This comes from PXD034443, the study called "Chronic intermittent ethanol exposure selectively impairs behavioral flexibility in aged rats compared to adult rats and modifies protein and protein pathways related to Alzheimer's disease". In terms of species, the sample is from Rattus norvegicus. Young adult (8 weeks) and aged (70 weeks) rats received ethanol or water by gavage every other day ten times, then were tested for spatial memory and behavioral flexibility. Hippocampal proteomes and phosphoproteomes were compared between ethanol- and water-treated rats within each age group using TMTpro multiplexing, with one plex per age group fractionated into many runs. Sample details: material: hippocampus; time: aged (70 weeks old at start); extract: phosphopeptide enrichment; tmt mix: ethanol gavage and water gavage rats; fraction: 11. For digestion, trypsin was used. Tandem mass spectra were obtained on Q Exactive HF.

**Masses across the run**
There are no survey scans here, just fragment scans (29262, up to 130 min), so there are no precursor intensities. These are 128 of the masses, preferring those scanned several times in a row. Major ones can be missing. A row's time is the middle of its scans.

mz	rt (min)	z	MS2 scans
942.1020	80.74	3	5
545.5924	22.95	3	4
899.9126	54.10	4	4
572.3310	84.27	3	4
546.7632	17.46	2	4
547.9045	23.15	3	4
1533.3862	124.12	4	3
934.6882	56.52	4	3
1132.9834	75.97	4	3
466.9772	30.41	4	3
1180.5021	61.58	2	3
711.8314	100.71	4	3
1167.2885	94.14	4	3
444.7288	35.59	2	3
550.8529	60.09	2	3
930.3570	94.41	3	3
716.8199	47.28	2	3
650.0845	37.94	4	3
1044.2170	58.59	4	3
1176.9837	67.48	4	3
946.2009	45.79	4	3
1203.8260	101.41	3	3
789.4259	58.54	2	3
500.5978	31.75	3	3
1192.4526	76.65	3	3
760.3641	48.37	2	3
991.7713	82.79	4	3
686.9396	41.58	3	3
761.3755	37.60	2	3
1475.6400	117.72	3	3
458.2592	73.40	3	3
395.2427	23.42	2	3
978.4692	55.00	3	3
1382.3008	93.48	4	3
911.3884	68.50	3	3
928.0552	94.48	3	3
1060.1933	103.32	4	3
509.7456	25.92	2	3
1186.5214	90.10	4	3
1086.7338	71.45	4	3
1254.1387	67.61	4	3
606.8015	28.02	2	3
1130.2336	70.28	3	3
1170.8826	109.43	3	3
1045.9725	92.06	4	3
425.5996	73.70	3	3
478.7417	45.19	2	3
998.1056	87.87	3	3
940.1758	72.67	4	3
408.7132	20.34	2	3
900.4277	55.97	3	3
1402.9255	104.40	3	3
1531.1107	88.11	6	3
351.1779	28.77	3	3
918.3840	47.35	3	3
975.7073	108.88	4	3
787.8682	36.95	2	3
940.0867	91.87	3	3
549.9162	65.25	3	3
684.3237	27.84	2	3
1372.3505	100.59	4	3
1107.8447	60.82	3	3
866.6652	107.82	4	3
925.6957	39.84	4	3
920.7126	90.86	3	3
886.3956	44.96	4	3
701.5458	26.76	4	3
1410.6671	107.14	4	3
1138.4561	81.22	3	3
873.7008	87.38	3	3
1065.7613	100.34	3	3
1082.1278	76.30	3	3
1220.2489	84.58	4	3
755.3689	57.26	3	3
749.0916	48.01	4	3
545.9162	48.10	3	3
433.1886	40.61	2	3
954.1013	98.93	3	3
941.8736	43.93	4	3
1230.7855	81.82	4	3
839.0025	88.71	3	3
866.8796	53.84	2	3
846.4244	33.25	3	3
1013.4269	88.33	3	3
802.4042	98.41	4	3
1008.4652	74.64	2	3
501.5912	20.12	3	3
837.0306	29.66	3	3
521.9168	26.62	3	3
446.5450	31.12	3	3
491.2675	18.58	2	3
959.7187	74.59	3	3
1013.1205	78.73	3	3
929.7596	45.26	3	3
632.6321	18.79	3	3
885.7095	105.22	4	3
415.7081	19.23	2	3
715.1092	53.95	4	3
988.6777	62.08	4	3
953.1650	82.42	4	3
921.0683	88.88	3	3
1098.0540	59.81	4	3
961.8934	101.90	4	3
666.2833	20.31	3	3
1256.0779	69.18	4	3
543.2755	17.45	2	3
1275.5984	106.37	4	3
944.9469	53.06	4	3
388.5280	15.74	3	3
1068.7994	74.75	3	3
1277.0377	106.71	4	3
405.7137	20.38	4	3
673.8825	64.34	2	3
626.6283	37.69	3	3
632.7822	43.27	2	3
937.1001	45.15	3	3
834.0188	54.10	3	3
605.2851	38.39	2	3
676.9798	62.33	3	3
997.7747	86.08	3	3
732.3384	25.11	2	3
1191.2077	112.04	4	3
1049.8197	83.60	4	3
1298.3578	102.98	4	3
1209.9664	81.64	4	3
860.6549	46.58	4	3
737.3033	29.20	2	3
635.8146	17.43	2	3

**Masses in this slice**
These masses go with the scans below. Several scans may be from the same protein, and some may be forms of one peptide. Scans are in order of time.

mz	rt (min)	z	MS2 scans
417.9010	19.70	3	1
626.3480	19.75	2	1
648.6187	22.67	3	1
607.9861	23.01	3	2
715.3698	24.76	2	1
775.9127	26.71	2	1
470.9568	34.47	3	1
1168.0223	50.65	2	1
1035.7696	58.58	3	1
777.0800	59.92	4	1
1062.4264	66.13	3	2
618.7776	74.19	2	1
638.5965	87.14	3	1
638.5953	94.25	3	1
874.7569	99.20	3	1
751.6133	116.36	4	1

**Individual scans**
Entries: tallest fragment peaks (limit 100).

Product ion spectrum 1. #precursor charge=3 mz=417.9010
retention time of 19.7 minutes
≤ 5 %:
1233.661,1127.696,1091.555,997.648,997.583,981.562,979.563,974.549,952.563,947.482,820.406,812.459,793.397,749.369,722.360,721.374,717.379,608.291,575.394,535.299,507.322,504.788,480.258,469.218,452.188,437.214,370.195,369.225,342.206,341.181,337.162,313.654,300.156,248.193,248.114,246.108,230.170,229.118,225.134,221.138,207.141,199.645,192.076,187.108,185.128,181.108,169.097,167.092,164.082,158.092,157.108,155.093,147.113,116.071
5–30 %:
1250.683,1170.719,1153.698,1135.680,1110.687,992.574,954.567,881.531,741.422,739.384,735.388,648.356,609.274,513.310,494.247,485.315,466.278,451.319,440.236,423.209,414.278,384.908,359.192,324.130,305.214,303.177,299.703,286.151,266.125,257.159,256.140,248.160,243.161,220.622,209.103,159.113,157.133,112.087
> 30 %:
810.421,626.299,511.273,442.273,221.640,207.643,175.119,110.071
Peak identities:
mz,ion
175.12,y1
303.18,y2
440.24,y3
220.62,y3++
511.27,y4
256.14,y4++
626.30,y5
313.65,y5++
739.38,y6
370.20,y6++
810.42,y7
442.27,b1
221.64,b1++
513.31,b2
257.16,b2++
741.42,b4
812.46,b5
157.11,y1-H2O
158.09,y1-NH3
286.15,y2-NH3
423.21,y3-NH3
494.25,y4-NH3
608.29,y5-H2O
609.27,y5-NH3
721.37,y6-H2O
722.36,y6-NH3
793.40,y7-NH3
414.28,a1
485.32,a2
157.13,internal AL-CO
181.11,internal AH-CO
185.13,internal AL
209.10,internal AH
229.12,internal LD
266.13,internal HQ
300.16,internal ALD
324.13,internal DAH
337.16,internal AHQ
437.21,internal LDAH
452.19,internal DAHQ
110.07,imm H
112.09,imm R-NH3
305.21,cleaved tag
Plausible peptides:
- (tmtpro)-HALDAHQR (confidence 99%)

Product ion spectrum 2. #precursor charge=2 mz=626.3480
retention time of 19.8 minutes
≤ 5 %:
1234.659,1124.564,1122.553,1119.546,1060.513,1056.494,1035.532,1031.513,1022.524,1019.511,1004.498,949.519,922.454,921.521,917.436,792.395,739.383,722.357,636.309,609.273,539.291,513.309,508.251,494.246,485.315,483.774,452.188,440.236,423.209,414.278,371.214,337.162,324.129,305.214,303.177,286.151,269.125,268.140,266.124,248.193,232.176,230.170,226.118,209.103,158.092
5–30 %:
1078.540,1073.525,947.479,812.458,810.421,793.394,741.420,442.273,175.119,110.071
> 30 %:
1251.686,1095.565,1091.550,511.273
Same neutral mass as scan 1, at another charge and at about the same time. The peaks in common include scan 1's b4, b5, y1, y2, y3, y4, y6 and y7.
Peak identities:
mz,ion
175.12,y1
303.18,y2
440.24,y3
511.27,y4
739.38,y6
810.42,y7
442.27,b1
513.31,b2
741.42,b4
371.21,b4++
812.46,b5
949.52,b6
539.29,b7++
158.09,y1-NH3
286.15,y2-NH3
423.21,y3-NH3
494.25,y4-NH3
609.27,y5-NH3
722.36,y6-NH3
793.39,y7-NH3
414.28,a1
485.32,a2
921.52,a6
1251.69,precursor
324.13,internal DAH
337.16,internal AHQ
452.19,internal DAHQ
110.07,imm H
305.21,cleaved tag
Plausible peptides:
- (tmtpro)-HALDAHQR (confidence 99%)

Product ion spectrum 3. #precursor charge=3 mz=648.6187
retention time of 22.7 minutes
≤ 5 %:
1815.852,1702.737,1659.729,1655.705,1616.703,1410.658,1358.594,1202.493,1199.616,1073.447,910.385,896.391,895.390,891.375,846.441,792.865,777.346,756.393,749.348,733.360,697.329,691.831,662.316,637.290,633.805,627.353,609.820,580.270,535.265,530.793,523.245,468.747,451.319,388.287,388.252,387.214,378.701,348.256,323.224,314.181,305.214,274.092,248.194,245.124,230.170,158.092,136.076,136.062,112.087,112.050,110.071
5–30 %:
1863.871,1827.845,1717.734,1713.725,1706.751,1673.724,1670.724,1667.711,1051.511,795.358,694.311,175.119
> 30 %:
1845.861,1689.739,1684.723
Peak identities:
mz,ion
175.12,y1
523.25,y5
580.27,y6
637.29,y7
694.31,y8
795.36,y9
910.39,y10
1073.45,y11
1202.49,y12
1358.59,y13
158.09,y1-NH3
245.12,y2-NH3
777.35,y9-H2O
387.21,b5-H3PO4++
468.75,b6-H3PO4++
1051.51,b7-H3PO4
633.81,b10-H3PO4++
662.32,b11-H3PO4++
1410.66,b12-H3PO4
749.35,b13-H3PO4++
792.87,b14-H3PO4++
112.09,imm R-NH3
136.08,imm Y
305.21,cleaved tag
Plausible peptides:
- (tmtpro)-GGS(ph)REYDTGGGSSSSR (confidence 99%)

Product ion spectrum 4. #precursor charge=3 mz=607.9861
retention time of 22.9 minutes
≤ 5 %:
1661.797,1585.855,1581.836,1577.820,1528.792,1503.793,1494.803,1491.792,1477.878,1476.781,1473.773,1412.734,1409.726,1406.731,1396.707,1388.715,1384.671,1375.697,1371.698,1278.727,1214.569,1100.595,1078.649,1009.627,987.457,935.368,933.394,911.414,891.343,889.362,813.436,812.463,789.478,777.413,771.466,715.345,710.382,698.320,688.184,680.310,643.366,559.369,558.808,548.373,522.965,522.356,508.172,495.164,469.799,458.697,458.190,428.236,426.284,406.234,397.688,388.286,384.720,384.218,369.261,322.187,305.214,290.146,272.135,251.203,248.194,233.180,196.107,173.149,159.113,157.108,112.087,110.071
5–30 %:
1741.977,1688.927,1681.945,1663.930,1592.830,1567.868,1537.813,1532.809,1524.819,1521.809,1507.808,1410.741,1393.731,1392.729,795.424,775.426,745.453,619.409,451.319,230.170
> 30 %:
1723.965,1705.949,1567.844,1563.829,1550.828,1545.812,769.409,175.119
Peak identities:
mz,ion
175.12,y1
290.15,y2
369.26,b1++
426.28,b2++
469.80,b3++
1009.63,b4
1532.81,b8
157.11,y1-H2O
272.14,y2-H2O
428.24,y3-H2O
715.35,y6-H3PO4
987.46,y9-H3PO4
1078.65,b5-H3PO4
1278.73,b7-H3PO4
775.43,b9-H3PO4++
112.09,imm R-NH3
305.21,cleaved tag
Plausible peptides:
- (tmtpro)-K(tmtpro)NSAS(ph)AERDR (confidence 90%)

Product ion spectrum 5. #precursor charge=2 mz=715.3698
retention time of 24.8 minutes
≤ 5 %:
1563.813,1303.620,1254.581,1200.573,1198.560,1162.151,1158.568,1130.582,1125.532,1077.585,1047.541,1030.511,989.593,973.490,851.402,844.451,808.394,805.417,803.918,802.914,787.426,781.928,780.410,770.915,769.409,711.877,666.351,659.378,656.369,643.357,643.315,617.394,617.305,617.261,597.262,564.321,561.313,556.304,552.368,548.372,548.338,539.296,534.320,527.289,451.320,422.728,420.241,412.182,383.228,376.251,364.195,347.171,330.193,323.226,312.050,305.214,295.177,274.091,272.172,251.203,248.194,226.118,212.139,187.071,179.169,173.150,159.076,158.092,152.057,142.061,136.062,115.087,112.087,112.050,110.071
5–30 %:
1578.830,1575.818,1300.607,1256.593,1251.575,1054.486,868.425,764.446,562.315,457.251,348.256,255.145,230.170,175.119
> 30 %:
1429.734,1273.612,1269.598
Peak identities:
mz,ion
175.12,y1
272.17,y2
457.25,y4
643.32,y6
868.43,y8
1054.49,y10
376.25,b1
562.32,b3
787.43,b5
844.45,b6
973.49,b7
1030.51,b8
1158.57,b9
158.09,y1-NH3
255.15,y2-NH3
851.40,y8-NH3
769.41,b5-H2O
348.26,a1
534.32,a3
1130.58,a9
1429.73,precursor
412.18,internal GEPQ
597.26,internal PQGEGQ
112.09,imm R-NH3
305.21,cleaved tag
Plausible peptides:
- (tmtpro)-AGEPQGEGQPR (confidence 99%)

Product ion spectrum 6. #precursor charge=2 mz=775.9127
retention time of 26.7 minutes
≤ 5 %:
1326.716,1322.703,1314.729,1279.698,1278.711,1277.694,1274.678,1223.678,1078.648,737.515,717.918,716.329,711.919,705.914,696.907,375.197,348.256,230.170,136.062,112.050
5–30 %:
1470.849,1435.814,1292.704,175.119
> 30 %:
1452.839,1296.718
Peak identities:
mz,ion
175.12,y1
375.20,y3
737.52,b1
716.33,y7-H3PO4
1078.65,b5-H3PO4
1278.71,b7-H3PO4
Plausible peptides:
- (tmtpro)-K(tmtpro)NSAS(ph)AER (confidence 55%)
- (tmtpro)-K(tmtpro)NS(ph)ASAER (confidence 35%)
Positional isomers that this scan does not fully resolve.

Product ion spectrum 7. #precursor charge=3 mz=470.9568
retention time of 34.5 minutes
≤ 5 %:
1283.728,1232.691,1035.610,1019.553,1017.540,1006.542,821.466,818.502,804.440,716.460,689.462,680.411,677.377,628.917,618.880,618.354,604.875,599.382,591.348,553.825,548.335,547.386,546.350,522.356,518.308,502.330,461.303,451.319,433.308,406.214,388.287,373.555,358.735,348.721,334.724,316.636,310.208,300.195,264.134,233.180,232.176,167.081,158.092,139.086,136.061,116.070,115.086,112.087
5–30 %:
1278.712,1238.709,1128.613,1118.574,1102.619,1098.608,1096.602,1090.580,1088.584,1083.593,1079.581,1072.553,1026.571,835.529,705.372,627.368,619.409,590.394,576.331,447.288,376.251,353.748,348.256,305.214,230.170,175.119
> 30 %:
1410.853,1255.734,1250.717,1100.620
Peak identities:
mz,ion
175.12,y1
353.75,y3++
835.53,y4
1035.61,y6
518.31,y6++
376.25,b1
447.29,b2
576.33,b3
705.37,b4
804.44,b5
618.88,b6++
158.09,y1-NH3
590.39,y2-NH3
689.46,y3-NH3
818.50,y4-NH3
348.26,a1
548.34,a3
677.38,a4
1410.85,precursor
112.09,imm R-NH3
305.21,cleaved tag
Plausible peptides:
- (tmtpro)-AAEEVK(tmtpro)R (confidence 90%)

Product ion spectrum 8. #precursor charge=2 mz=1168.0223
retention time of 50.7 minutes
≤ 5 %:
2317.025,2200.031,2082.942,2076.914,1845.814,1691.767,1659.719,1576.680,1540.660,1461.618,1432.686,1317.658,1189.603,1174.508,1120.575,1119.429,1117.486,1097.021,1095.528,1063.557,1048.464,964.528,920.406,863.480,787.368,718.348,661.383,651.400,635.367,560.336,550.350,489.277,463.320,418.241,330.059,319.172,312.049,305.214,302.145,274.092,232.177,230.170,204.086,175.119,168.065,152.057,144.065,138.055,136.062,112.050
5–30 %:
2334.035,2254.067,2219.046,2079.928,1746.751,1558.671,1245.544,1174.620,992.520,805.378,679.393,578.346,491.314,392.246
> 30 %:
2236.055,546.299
Peak identities:
mz,ion
175.12,y1
319.17,y3
418.24,y4
489.28,y5
546.30,y6
718.35,y8
805.38,y9
920.41,y10
1048.46,y11
392.25,b1
491.31,b2
578.35,b3
679.39,b4
863.48,b6
992.52,b7
1063.56,b8
1120.58,b9
302.15,y3-NH3
787.37,y9-H2O
1117.49,y12-H3PO4
1174.51,y13-H3PO4
1245.54,y14-H3PO4
1461.62,y16-H3PO4
1558.67,y17-H3PO4
1659.72,y18-H3PO4
1746.75,y19-H3PO4
1845.81,y20-H3PO4
560.34,b3-H2O
661.38,b4-H2O
1189.60,b10-H3PO4
1317.66,b11-H3PO4
1432.69,b12-H3PO4
1691.77,b15-H3PO4
463.32,a2
550.35,a3
651.40,a4
964.53,a7
305.21,cleaved tag
Plausible peptides:
- (tmtpro)-SVSTPSEAGS(ph)QDSGDGAVGSR (confidence 99%)

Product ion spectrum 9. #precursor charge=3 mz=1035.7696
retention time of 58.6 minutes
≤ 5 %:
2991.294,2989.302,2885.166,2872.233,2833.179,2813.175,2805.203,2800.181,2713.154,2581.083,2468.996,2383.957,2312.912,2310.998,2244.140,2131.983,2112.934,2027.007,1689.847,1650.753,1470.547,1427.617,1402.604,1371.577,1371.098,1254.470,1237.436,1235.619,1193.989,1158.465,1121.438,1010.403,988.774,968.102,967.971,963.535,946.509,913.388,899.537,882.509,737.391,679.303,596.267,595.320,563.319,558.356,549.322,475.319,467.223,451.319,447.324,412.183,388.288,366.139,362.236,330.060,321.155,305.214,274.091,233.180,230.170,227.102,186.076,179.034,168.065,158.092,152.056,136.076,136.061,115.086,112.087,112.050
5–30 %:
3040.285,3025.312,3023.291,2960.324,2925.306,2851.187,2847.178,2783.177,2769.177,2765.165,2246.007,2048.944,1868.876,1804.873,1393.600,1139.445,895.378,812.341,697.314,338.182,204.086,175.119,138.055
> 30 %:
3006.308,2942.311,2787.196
Peak identities:
mz,ion
175.12,y1
338.18,y2
467.22,y3
596.27,y4
697.31,y5
812.34,y6
362.24,b1
475.32,b2
963.54,b7
595.32,b9++
1868.88,b15
2112.93,b17
158.09,y1-NH3
321.16,y2-NH3
679.30,y5-H2O
895.38,y7-H3PO4
1010.40,y8-H3PO4
1139.45,y9-H3PO4
1254.47,y10-H3PO4
1470.55,y12-H3PO4
558.36,b3-CH4SO
899.54,b7-CH4SO
946.51,b7-NH3
1689.85,b14-CH4SO
1804.87,b15-CH4SO
2048.94,b17-CH4SO
2311.00,b19-H3PO4
447.32,a2
412.18,internal PEGQ
112.09,imm R-NH3
136.08,imm Y
305.21,cleaved tag
Plausible peptides:
- (tmtpro)-GLM(ox)AGGRPEGQYSEDEDT(ph)DTEEYR (confidence 99%)

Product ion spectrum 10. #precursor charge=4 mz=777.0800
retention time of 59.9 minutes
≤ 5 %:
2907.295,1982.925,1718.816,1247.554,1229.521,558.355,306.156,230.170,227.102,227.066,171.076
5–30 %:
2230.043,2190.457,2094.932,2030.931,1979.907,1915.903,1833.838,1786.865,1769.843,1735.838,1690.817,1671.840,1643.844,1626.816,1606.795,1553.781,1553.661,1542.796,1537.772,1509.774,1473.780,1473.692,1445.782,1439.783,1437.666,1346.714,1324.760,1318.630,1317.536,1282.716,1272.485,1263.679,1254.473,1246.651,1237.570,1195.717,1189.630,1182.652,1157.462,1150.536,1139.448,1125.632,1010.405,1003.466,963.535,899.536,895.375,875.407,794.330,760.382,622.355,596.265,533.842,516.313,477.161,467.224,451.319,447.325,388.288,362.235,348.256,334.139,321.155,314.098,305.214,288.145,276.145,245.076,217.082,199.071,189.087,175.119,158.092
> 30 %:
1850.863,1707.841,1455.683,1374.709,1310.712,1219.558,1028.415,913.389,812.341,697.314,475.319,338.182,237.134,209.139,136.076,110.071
The same neutral mass as scan 9, at another charge. A modification may sit on another residue here, which would move the fragments between the two sites. Shared peaks include scan 9's b2, b7, y1, y2, y3, y4, y5 and y6.
Peak identities:
mz,ion
175.12,y1
338.18,y2
467.22,y3
596.27,y4
697.31,y5
812.34,y6
913.39,y7
1028.42,y8
1157.46,y9
1272.49,y10
362.24,b1
475.32,b2
622.36,b3
963.54,b7
1189.63,b9
1246.65,b10
1374.71,b11
1537.77,b12
158.09,y1-NH3
321.16,y2-NH3
794.33,y6-H2O
895.38,y7-H2O
1010.41,y8-H2O
1139.45,y9-H2O
1254.47,y10-H2O
558.36,b3-CH4SO
899.54,b7-CH4SO
1125.63,b9-CH4SO
1182.65,b10-CH4SO
1310.71,b11-CH4SO
1473.78,b12-CH4SO
760.38,b12-H2O++
1606.80,b13-H3PO4
1735.84,b14-H3PO4
1850.86,b15-H3PO4
1979.91,b16-H3PO4
2094.93,b17-H3PO4
447.33,a2
1346.71,a11
1509.77,a12
189.09,internal DT-CO
199.07,internal DT-H2O
217.08,internal DT
227.07,internal ED-H2O
227.10,internal PE
245.08,internal ED
136.08,imm Y
305.21,cleaved tag
Plausible peptides:
- (tmtpro)-GLM(ox)AGGRPEGQYS(ph)EDEDTDTEEYR (confidence 99%)

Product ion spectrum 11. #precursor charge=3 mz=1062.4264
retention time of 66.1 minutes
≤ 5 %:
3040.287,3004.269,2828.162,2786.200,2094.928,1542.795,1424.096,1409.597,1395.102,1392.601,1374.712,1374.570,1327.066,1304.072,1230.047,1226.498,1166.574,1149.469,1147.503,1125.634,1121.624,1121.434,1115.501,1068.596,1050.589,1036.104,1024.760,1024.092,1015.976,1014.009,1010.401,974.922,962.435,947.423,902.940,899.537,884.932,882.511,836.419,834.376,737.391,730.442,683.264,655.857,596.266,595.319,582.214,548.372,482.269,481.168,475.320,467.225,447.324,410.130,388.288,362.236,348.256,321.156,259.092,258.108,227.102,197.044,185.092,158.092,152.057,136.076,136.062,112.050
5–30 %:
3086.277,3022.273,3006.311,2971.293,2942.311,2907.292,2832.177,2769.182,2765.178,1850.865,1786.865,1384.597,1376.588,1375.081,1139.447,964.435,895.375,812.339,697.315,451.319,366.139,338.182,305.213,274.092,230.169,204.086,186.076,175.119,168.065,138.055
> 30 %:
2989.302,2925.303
Compared with scan 10, this peptide measures about 79.97 Da heavier. The peaks in common include that scan's b2, b11, y1, y2, y3, y4, y5 and y6.
Peak identities:
mz,ion
175.12,y1
338.18,y2
467.23,y3
596.27,y4
697.32,y5
812.34,y6
362.24,b1
475.32,b2
482.27,b7++
595.32,b9++
1374.71,b11
974.92,b15++
158.09,y1-NH3
321.16,y2-NH3
895.38,y7-H3PO4
1010.40,y8-H3PO4
1139.45,y9-H3PO4
899.54,b7-CH4SO
1125.63,b9-CH4SO
1850.87,b15-H3PO4
2094.93,b17-H3PO4
447.32,a2
136.08,imm Y
305.21,cleaved tag
Plausible peptides:
- (tmtpro)-GLM(ox)AGGRPEGQYS(ph)EDEDT(ph)DTEEYR (confidence 95%)

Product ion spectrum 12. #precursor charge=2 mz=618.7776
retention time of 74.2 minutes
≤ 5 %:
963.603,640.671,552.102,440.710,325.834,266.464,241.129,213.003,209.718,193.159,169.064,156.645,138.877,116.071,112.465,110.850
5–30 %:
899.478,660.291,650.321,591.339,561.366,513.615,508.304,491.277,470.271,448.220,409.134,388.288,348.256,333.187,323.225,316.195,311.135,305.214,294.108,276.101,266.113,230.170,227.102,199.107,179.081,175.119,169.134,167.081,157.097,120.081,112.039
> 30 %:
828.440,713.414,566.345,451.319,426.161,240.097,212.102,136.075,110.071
Peak identities:
mz,ion
451.32,y1
566.35,y2
713.41,y3
828.44,y4
899.48,y5
240.10,b2-H3PO4
311.14,b3-H3PO4
426.16,b4-H3PO4
120.08,imm F
305.21,cleaved tag
Plausible peptides:
- (ac)-S(ph)QADFDK(tmtpro) (confidence 90%)

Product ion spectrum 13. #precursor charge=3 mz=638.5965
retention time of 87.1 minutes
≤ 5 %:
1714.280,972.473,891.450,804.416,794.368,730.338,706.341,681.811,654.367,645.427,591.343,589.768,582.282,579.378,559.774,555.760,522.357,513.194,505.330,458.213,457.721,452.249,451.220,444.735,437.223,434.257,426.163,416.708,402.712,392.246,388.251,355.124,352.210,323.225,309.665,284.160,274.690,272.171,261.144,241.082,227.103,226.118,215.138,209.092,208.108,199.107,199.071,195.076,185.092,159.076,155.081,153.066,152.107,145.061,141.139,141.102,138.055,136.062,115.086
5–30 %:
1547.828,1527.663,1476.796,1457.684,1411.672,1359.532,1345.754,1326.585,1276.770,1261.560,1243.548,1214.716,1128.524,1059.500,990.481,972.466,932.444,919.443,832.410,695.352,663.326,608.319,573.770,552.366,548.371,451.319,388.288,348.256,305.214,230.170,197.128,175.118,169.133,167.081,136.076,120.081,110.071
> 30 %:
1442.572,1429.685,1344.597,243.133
Peak identities:
mz,ion
261.14,y2
392.25,b1
608.32,b3
695.35,b4
832.41,b5
416.71,b5++
919.44,b6
990.48,b7
1359.53,b10
243.13,y2-H2O
451.22,b6-H2O++
972.47,b7-H2O
1059.50,b8-H3PO4
573.77,b9-H3PO4++
1261.56,b10-H3PO4
1442.57,b11-H3PO4
804.42,a5
891.45,a6
110.07,imm H
305.21,cleaved tag
Plausible peptides:
- (tmtpro)-SSESHSAS(ph)SDT(ph)IEL (confidence 65%)
- (tmtpro)-SSESHSASS(ph)DT(ph)IEL (confidence 25%)
- (tmtpro)-SSESHS(ph)ASSDT(ph)IEL (confidence 5%)
Positional isomers that this scan does not fully resolve.

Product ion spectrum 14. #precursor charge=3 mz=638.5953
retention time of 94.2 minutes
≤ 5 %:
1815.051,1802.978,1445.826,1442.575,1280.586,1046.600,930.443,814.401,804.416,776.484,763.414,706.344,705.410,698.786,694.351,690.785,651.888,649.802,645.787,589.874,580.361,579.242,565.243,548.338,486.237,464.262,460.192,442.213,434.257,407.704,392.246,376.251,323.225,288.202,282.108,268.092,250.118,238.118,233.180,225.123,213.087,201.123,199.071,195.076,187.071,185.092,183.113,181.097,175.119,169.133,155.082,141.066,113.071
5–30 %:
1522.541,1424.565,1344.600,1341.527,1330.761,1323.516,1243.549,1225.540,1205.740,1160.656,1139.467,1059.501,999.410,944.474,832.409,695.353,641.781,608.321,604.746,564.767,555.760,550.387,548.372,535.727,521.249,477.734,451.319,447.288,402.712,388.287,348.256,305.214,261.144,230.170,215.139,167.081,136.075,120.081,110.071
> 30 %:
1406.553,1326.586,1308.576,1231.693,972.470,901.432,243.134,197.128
Peak identities:
mz,ion
261.14,y2
1522.54,y13
392.25,b1
608.32,b3
695.35,b4
832.41,b5
999.41,b6
535.73,b7++
579.24,b8++
243.13,y2-H2O
604.75,y11-H3PO4++
1424.57,y13-H3PO4
814.40,b5-H2O
407.70,b5-H2O++
901.43,b6-H3PO4
972.47,b7-H3PO4
1059.50,b8-H3PO4
1139.47,b8-H2O
1341.53,b10-H3PO4
1442.58,b11-H3PO4
804.42,a5
197.13,internal TI-H2O
215.14,internal TI
110.07,imm H
305.21,cleaved tag
Plausible peptides:
- (tmtpro)-SSESHS(ph)ASS(ph)DTIEL (confidence 85%)
- (tmtpro)-SSESHS(ph)ASSDT(ph)IEL (confidence 5%)
- (tmtpro)-SSESHS(ph)AS(ph)SDTIEL (confidence 5%)
Positional isomers that this scan does not fully resolve.

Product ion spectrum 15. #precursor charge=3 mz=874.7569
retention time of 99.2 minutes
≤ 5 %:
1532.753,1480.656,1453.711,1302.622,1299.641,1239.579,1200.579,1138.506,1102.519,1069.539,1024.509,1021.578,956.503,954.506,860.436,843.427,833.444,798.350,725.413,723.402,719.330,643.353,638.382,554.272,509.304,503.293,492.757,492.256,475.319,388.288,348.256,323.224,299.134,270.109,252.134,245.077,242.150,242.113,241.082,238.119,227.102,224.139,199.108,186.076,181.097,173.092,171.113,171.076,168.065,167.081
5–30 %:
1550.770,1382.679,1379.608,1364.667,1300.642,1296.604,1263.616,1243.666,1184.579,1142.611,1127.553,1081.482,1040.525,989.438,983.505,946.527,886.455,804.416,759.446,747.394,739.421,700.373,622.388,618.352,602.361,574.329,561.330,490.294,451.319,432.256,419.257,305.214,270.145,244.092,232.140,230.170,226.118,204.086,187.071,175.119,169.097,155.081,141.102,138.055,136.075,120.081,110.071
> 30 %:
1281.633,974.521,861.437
Peak identities:
mz,ion
175.12,y1
232.14,y2
432.26,y4
503.29,y5
574.33,y6
798.35,y8
1081.48,y10
1138.51,y11
1379.61,y14
1480.66,y15
419.26,b1
490.29,b2
561.33,b3
618.35,b4
747.39,b5
804.42,b6
861.44,b7
974.52,b8
1142.61,b10
1243.67,b11
643.35,y7-H3PO4
700.37,y8-H3PO4
886.46,y9-H3PO4
983.51,y10-H3PO4
492.26,y10-H3PO4++
1040.53,y11-H3PO4
1127.55,y12-H3PO4
1184.58,y13-H3PO4
1281.63,y14-H3PO4
1382.68,y15-H3PO4
1453.71,y16-H3PO4
1550.77,y17-H3PO4
843.43,b7-H2O
956.50,b8-H2O
833.44,a7
946.53,a8
141.10,internal PA-CO
155.08,internal PG
169.10,internal PA
171.11,internal GL
173.09,internal AT
181.10,internal TP-H2O
187.07,internal GE
199.11,internal TP
242.11,internal PGS
244.09,internal GEG
252.13,internal PAT-H2O
270.15,internal PAT
299.13,internal PGSG
305.21,cleaved tag
Plausible peptides:
- (tmtpro)-NAAGEGGLPATPGSGPWGS(ph)AASLGR (confidence 99%)

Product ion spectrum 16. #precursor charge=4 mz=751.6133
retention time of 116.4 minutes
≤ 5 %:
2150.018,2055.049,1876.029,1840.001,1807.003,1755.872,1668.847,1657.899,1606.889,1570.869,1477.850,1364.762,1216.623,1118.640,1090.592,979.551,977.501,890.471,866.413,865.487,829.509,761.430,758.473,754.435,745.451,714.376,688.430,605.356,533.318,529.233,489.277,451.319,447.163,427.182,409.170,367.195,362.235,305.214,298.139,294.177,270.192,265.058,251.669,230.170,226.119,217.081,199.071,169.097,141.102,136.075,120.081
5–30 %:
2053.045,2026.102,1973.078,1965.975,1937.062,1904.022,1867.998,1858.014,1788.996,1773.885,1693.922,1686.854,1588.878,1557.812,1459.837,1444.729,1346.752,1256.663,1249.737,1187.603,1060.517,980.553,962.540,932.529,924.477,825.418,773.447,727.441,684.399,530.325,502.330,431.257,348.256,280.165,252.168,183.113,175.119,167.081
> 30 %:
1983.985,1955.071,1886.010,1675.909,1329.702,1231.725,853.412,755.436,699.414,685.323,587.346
Peak identities:
mz,ion
175.12,y1
489.28,y4
699.41,y6
866.41,y7
1060.52,y9
1216.62,y10
1329.70,y11
1444.73,y12
1557.81,y13
1686.85,y14
1773.89,y15
362.24,b1
529.23,b2
685.32,b4
853.41,b6
865.49,y8-H3PO4
962.54,y9-H3PO4
1118.64,y10-H3PO4
1231.73,y11-H3PO4
1346.75,y12-H3PO4
1459.84,y13-H3PO4
1588.88,y14-H3PO4
1668.85,y14-H2O
1675.91,y15-H3PO4
1755.87,y15-H2O
1789.00,y16-H3PO4
2053.05,y18-H3PO4
431.26,b2-H3PO4
530.33,b3-H3PO4
587.35,b4-H3PO4
684.40,b5-H3PO4
755.44,b6-H3PO4
825.42,a6
141.10,internal PA-CO
169.10,internal PA
199.07,internal SE-H2O
217.08,internal SE
226.12,internal GPA
265.06,internal PS(ph)
270.19,internal LR
305.21,cleaved tag
Plausible peptides:
- (tmtpro)-GS(ph)VGPAPS(ph)LSELDLRPPS(ph)PINLSR (confidence 95%)

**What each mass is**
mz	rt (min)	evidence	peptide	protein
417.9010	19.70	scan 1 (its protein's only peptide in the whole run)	(tmtpro)-HALDAHQR	Atp6v1f (rests on one peptide)
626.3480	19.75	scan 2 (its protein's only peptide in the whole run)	(tmtpro)-HALDAHQR	Atp6v1f (rests on one peptide)
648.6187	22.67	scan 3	(tmtpro)-GGS(ph)REYDTGGGSSSSR	Rbm15
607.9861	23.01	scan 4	(tmtpro)-K(tmtpro)NSAS(ph)AERDR	Rbm15
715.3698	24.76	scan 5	(tmtpro)-AGEPQGEGQPR	Prrt3
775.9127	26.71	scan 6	(tmtpro)-K(tmtpro)NSAS(ph)AER (site uncertain)	Rbm15
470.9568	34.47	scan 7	(tmtpro)-AAEEVK(tmtpro)R	Dbi
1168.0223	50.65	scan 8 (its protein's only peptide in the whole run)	(tmtpro)-SVSTPSEAGS(ph)QDSGDGAVGSR	Dync1i2 (rests on one peptide)
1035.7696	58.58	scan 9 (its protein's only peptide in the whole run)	(tmtpro)-GLM(ox)AGGRPEGQYSEDEDT(ph)DTEEYR	Ric8a (rests on one peptide)
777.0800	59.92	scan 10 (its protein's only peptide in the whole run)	(tmtpro)-GLM(ox)AGGRPEGQYS(ph)EDEDTDTEEYR	Ric8a (rests on one peptide)
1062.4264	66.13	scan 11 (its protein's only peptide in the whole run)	(tmtpro)-GLM(ox)AGGRPEGQYS(ph)EDEDT(ph)DTEEYR	Ric8a (rests on one peptide)
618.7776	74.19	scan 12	(ac)-S(ph)QADFDK(tmtpro)	Dbi
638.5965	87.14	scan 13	(tmtpro)-SSESHSAS(ph)SDT(ph)IEL (site uncertain)	Prrt3
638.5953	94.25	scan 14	(tmtpro)-SSESHS(ph)ASS(ph)DTIEL (site uncertain)	Prrt3
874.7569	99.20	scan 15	(tmtpro)-NAAGEGGLPATPGSGPWGS(ph)AASLGR	Prrt3
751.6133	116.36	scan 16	(tmtpro)-GS(ph)VGPAPS(ph)LSELDLRPPS(ph)PINLSR	Prrt3

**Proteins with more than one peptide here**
- Scans 3, 4 and 6: 3 peptides of RNA-binding protein 15 (Rbm15, M0R3Z8). These scans cover residues 106-121 and 721-730 of its 962 residues.
- Scans 5, 13, 14, 15 and 16: 4 peptides of Proline-rich transmembrane protein 3 (Prrt3, D3ZWQ0). These scans cover residues 752-776, 787-810, 952-962 and 965-978 of its 978 residues.
- Scans 7 and 12: 2 peptides of Acyl-CoA-binding protein (Dbi, P11030). These scans cover residues 2-15 of its 87 residues.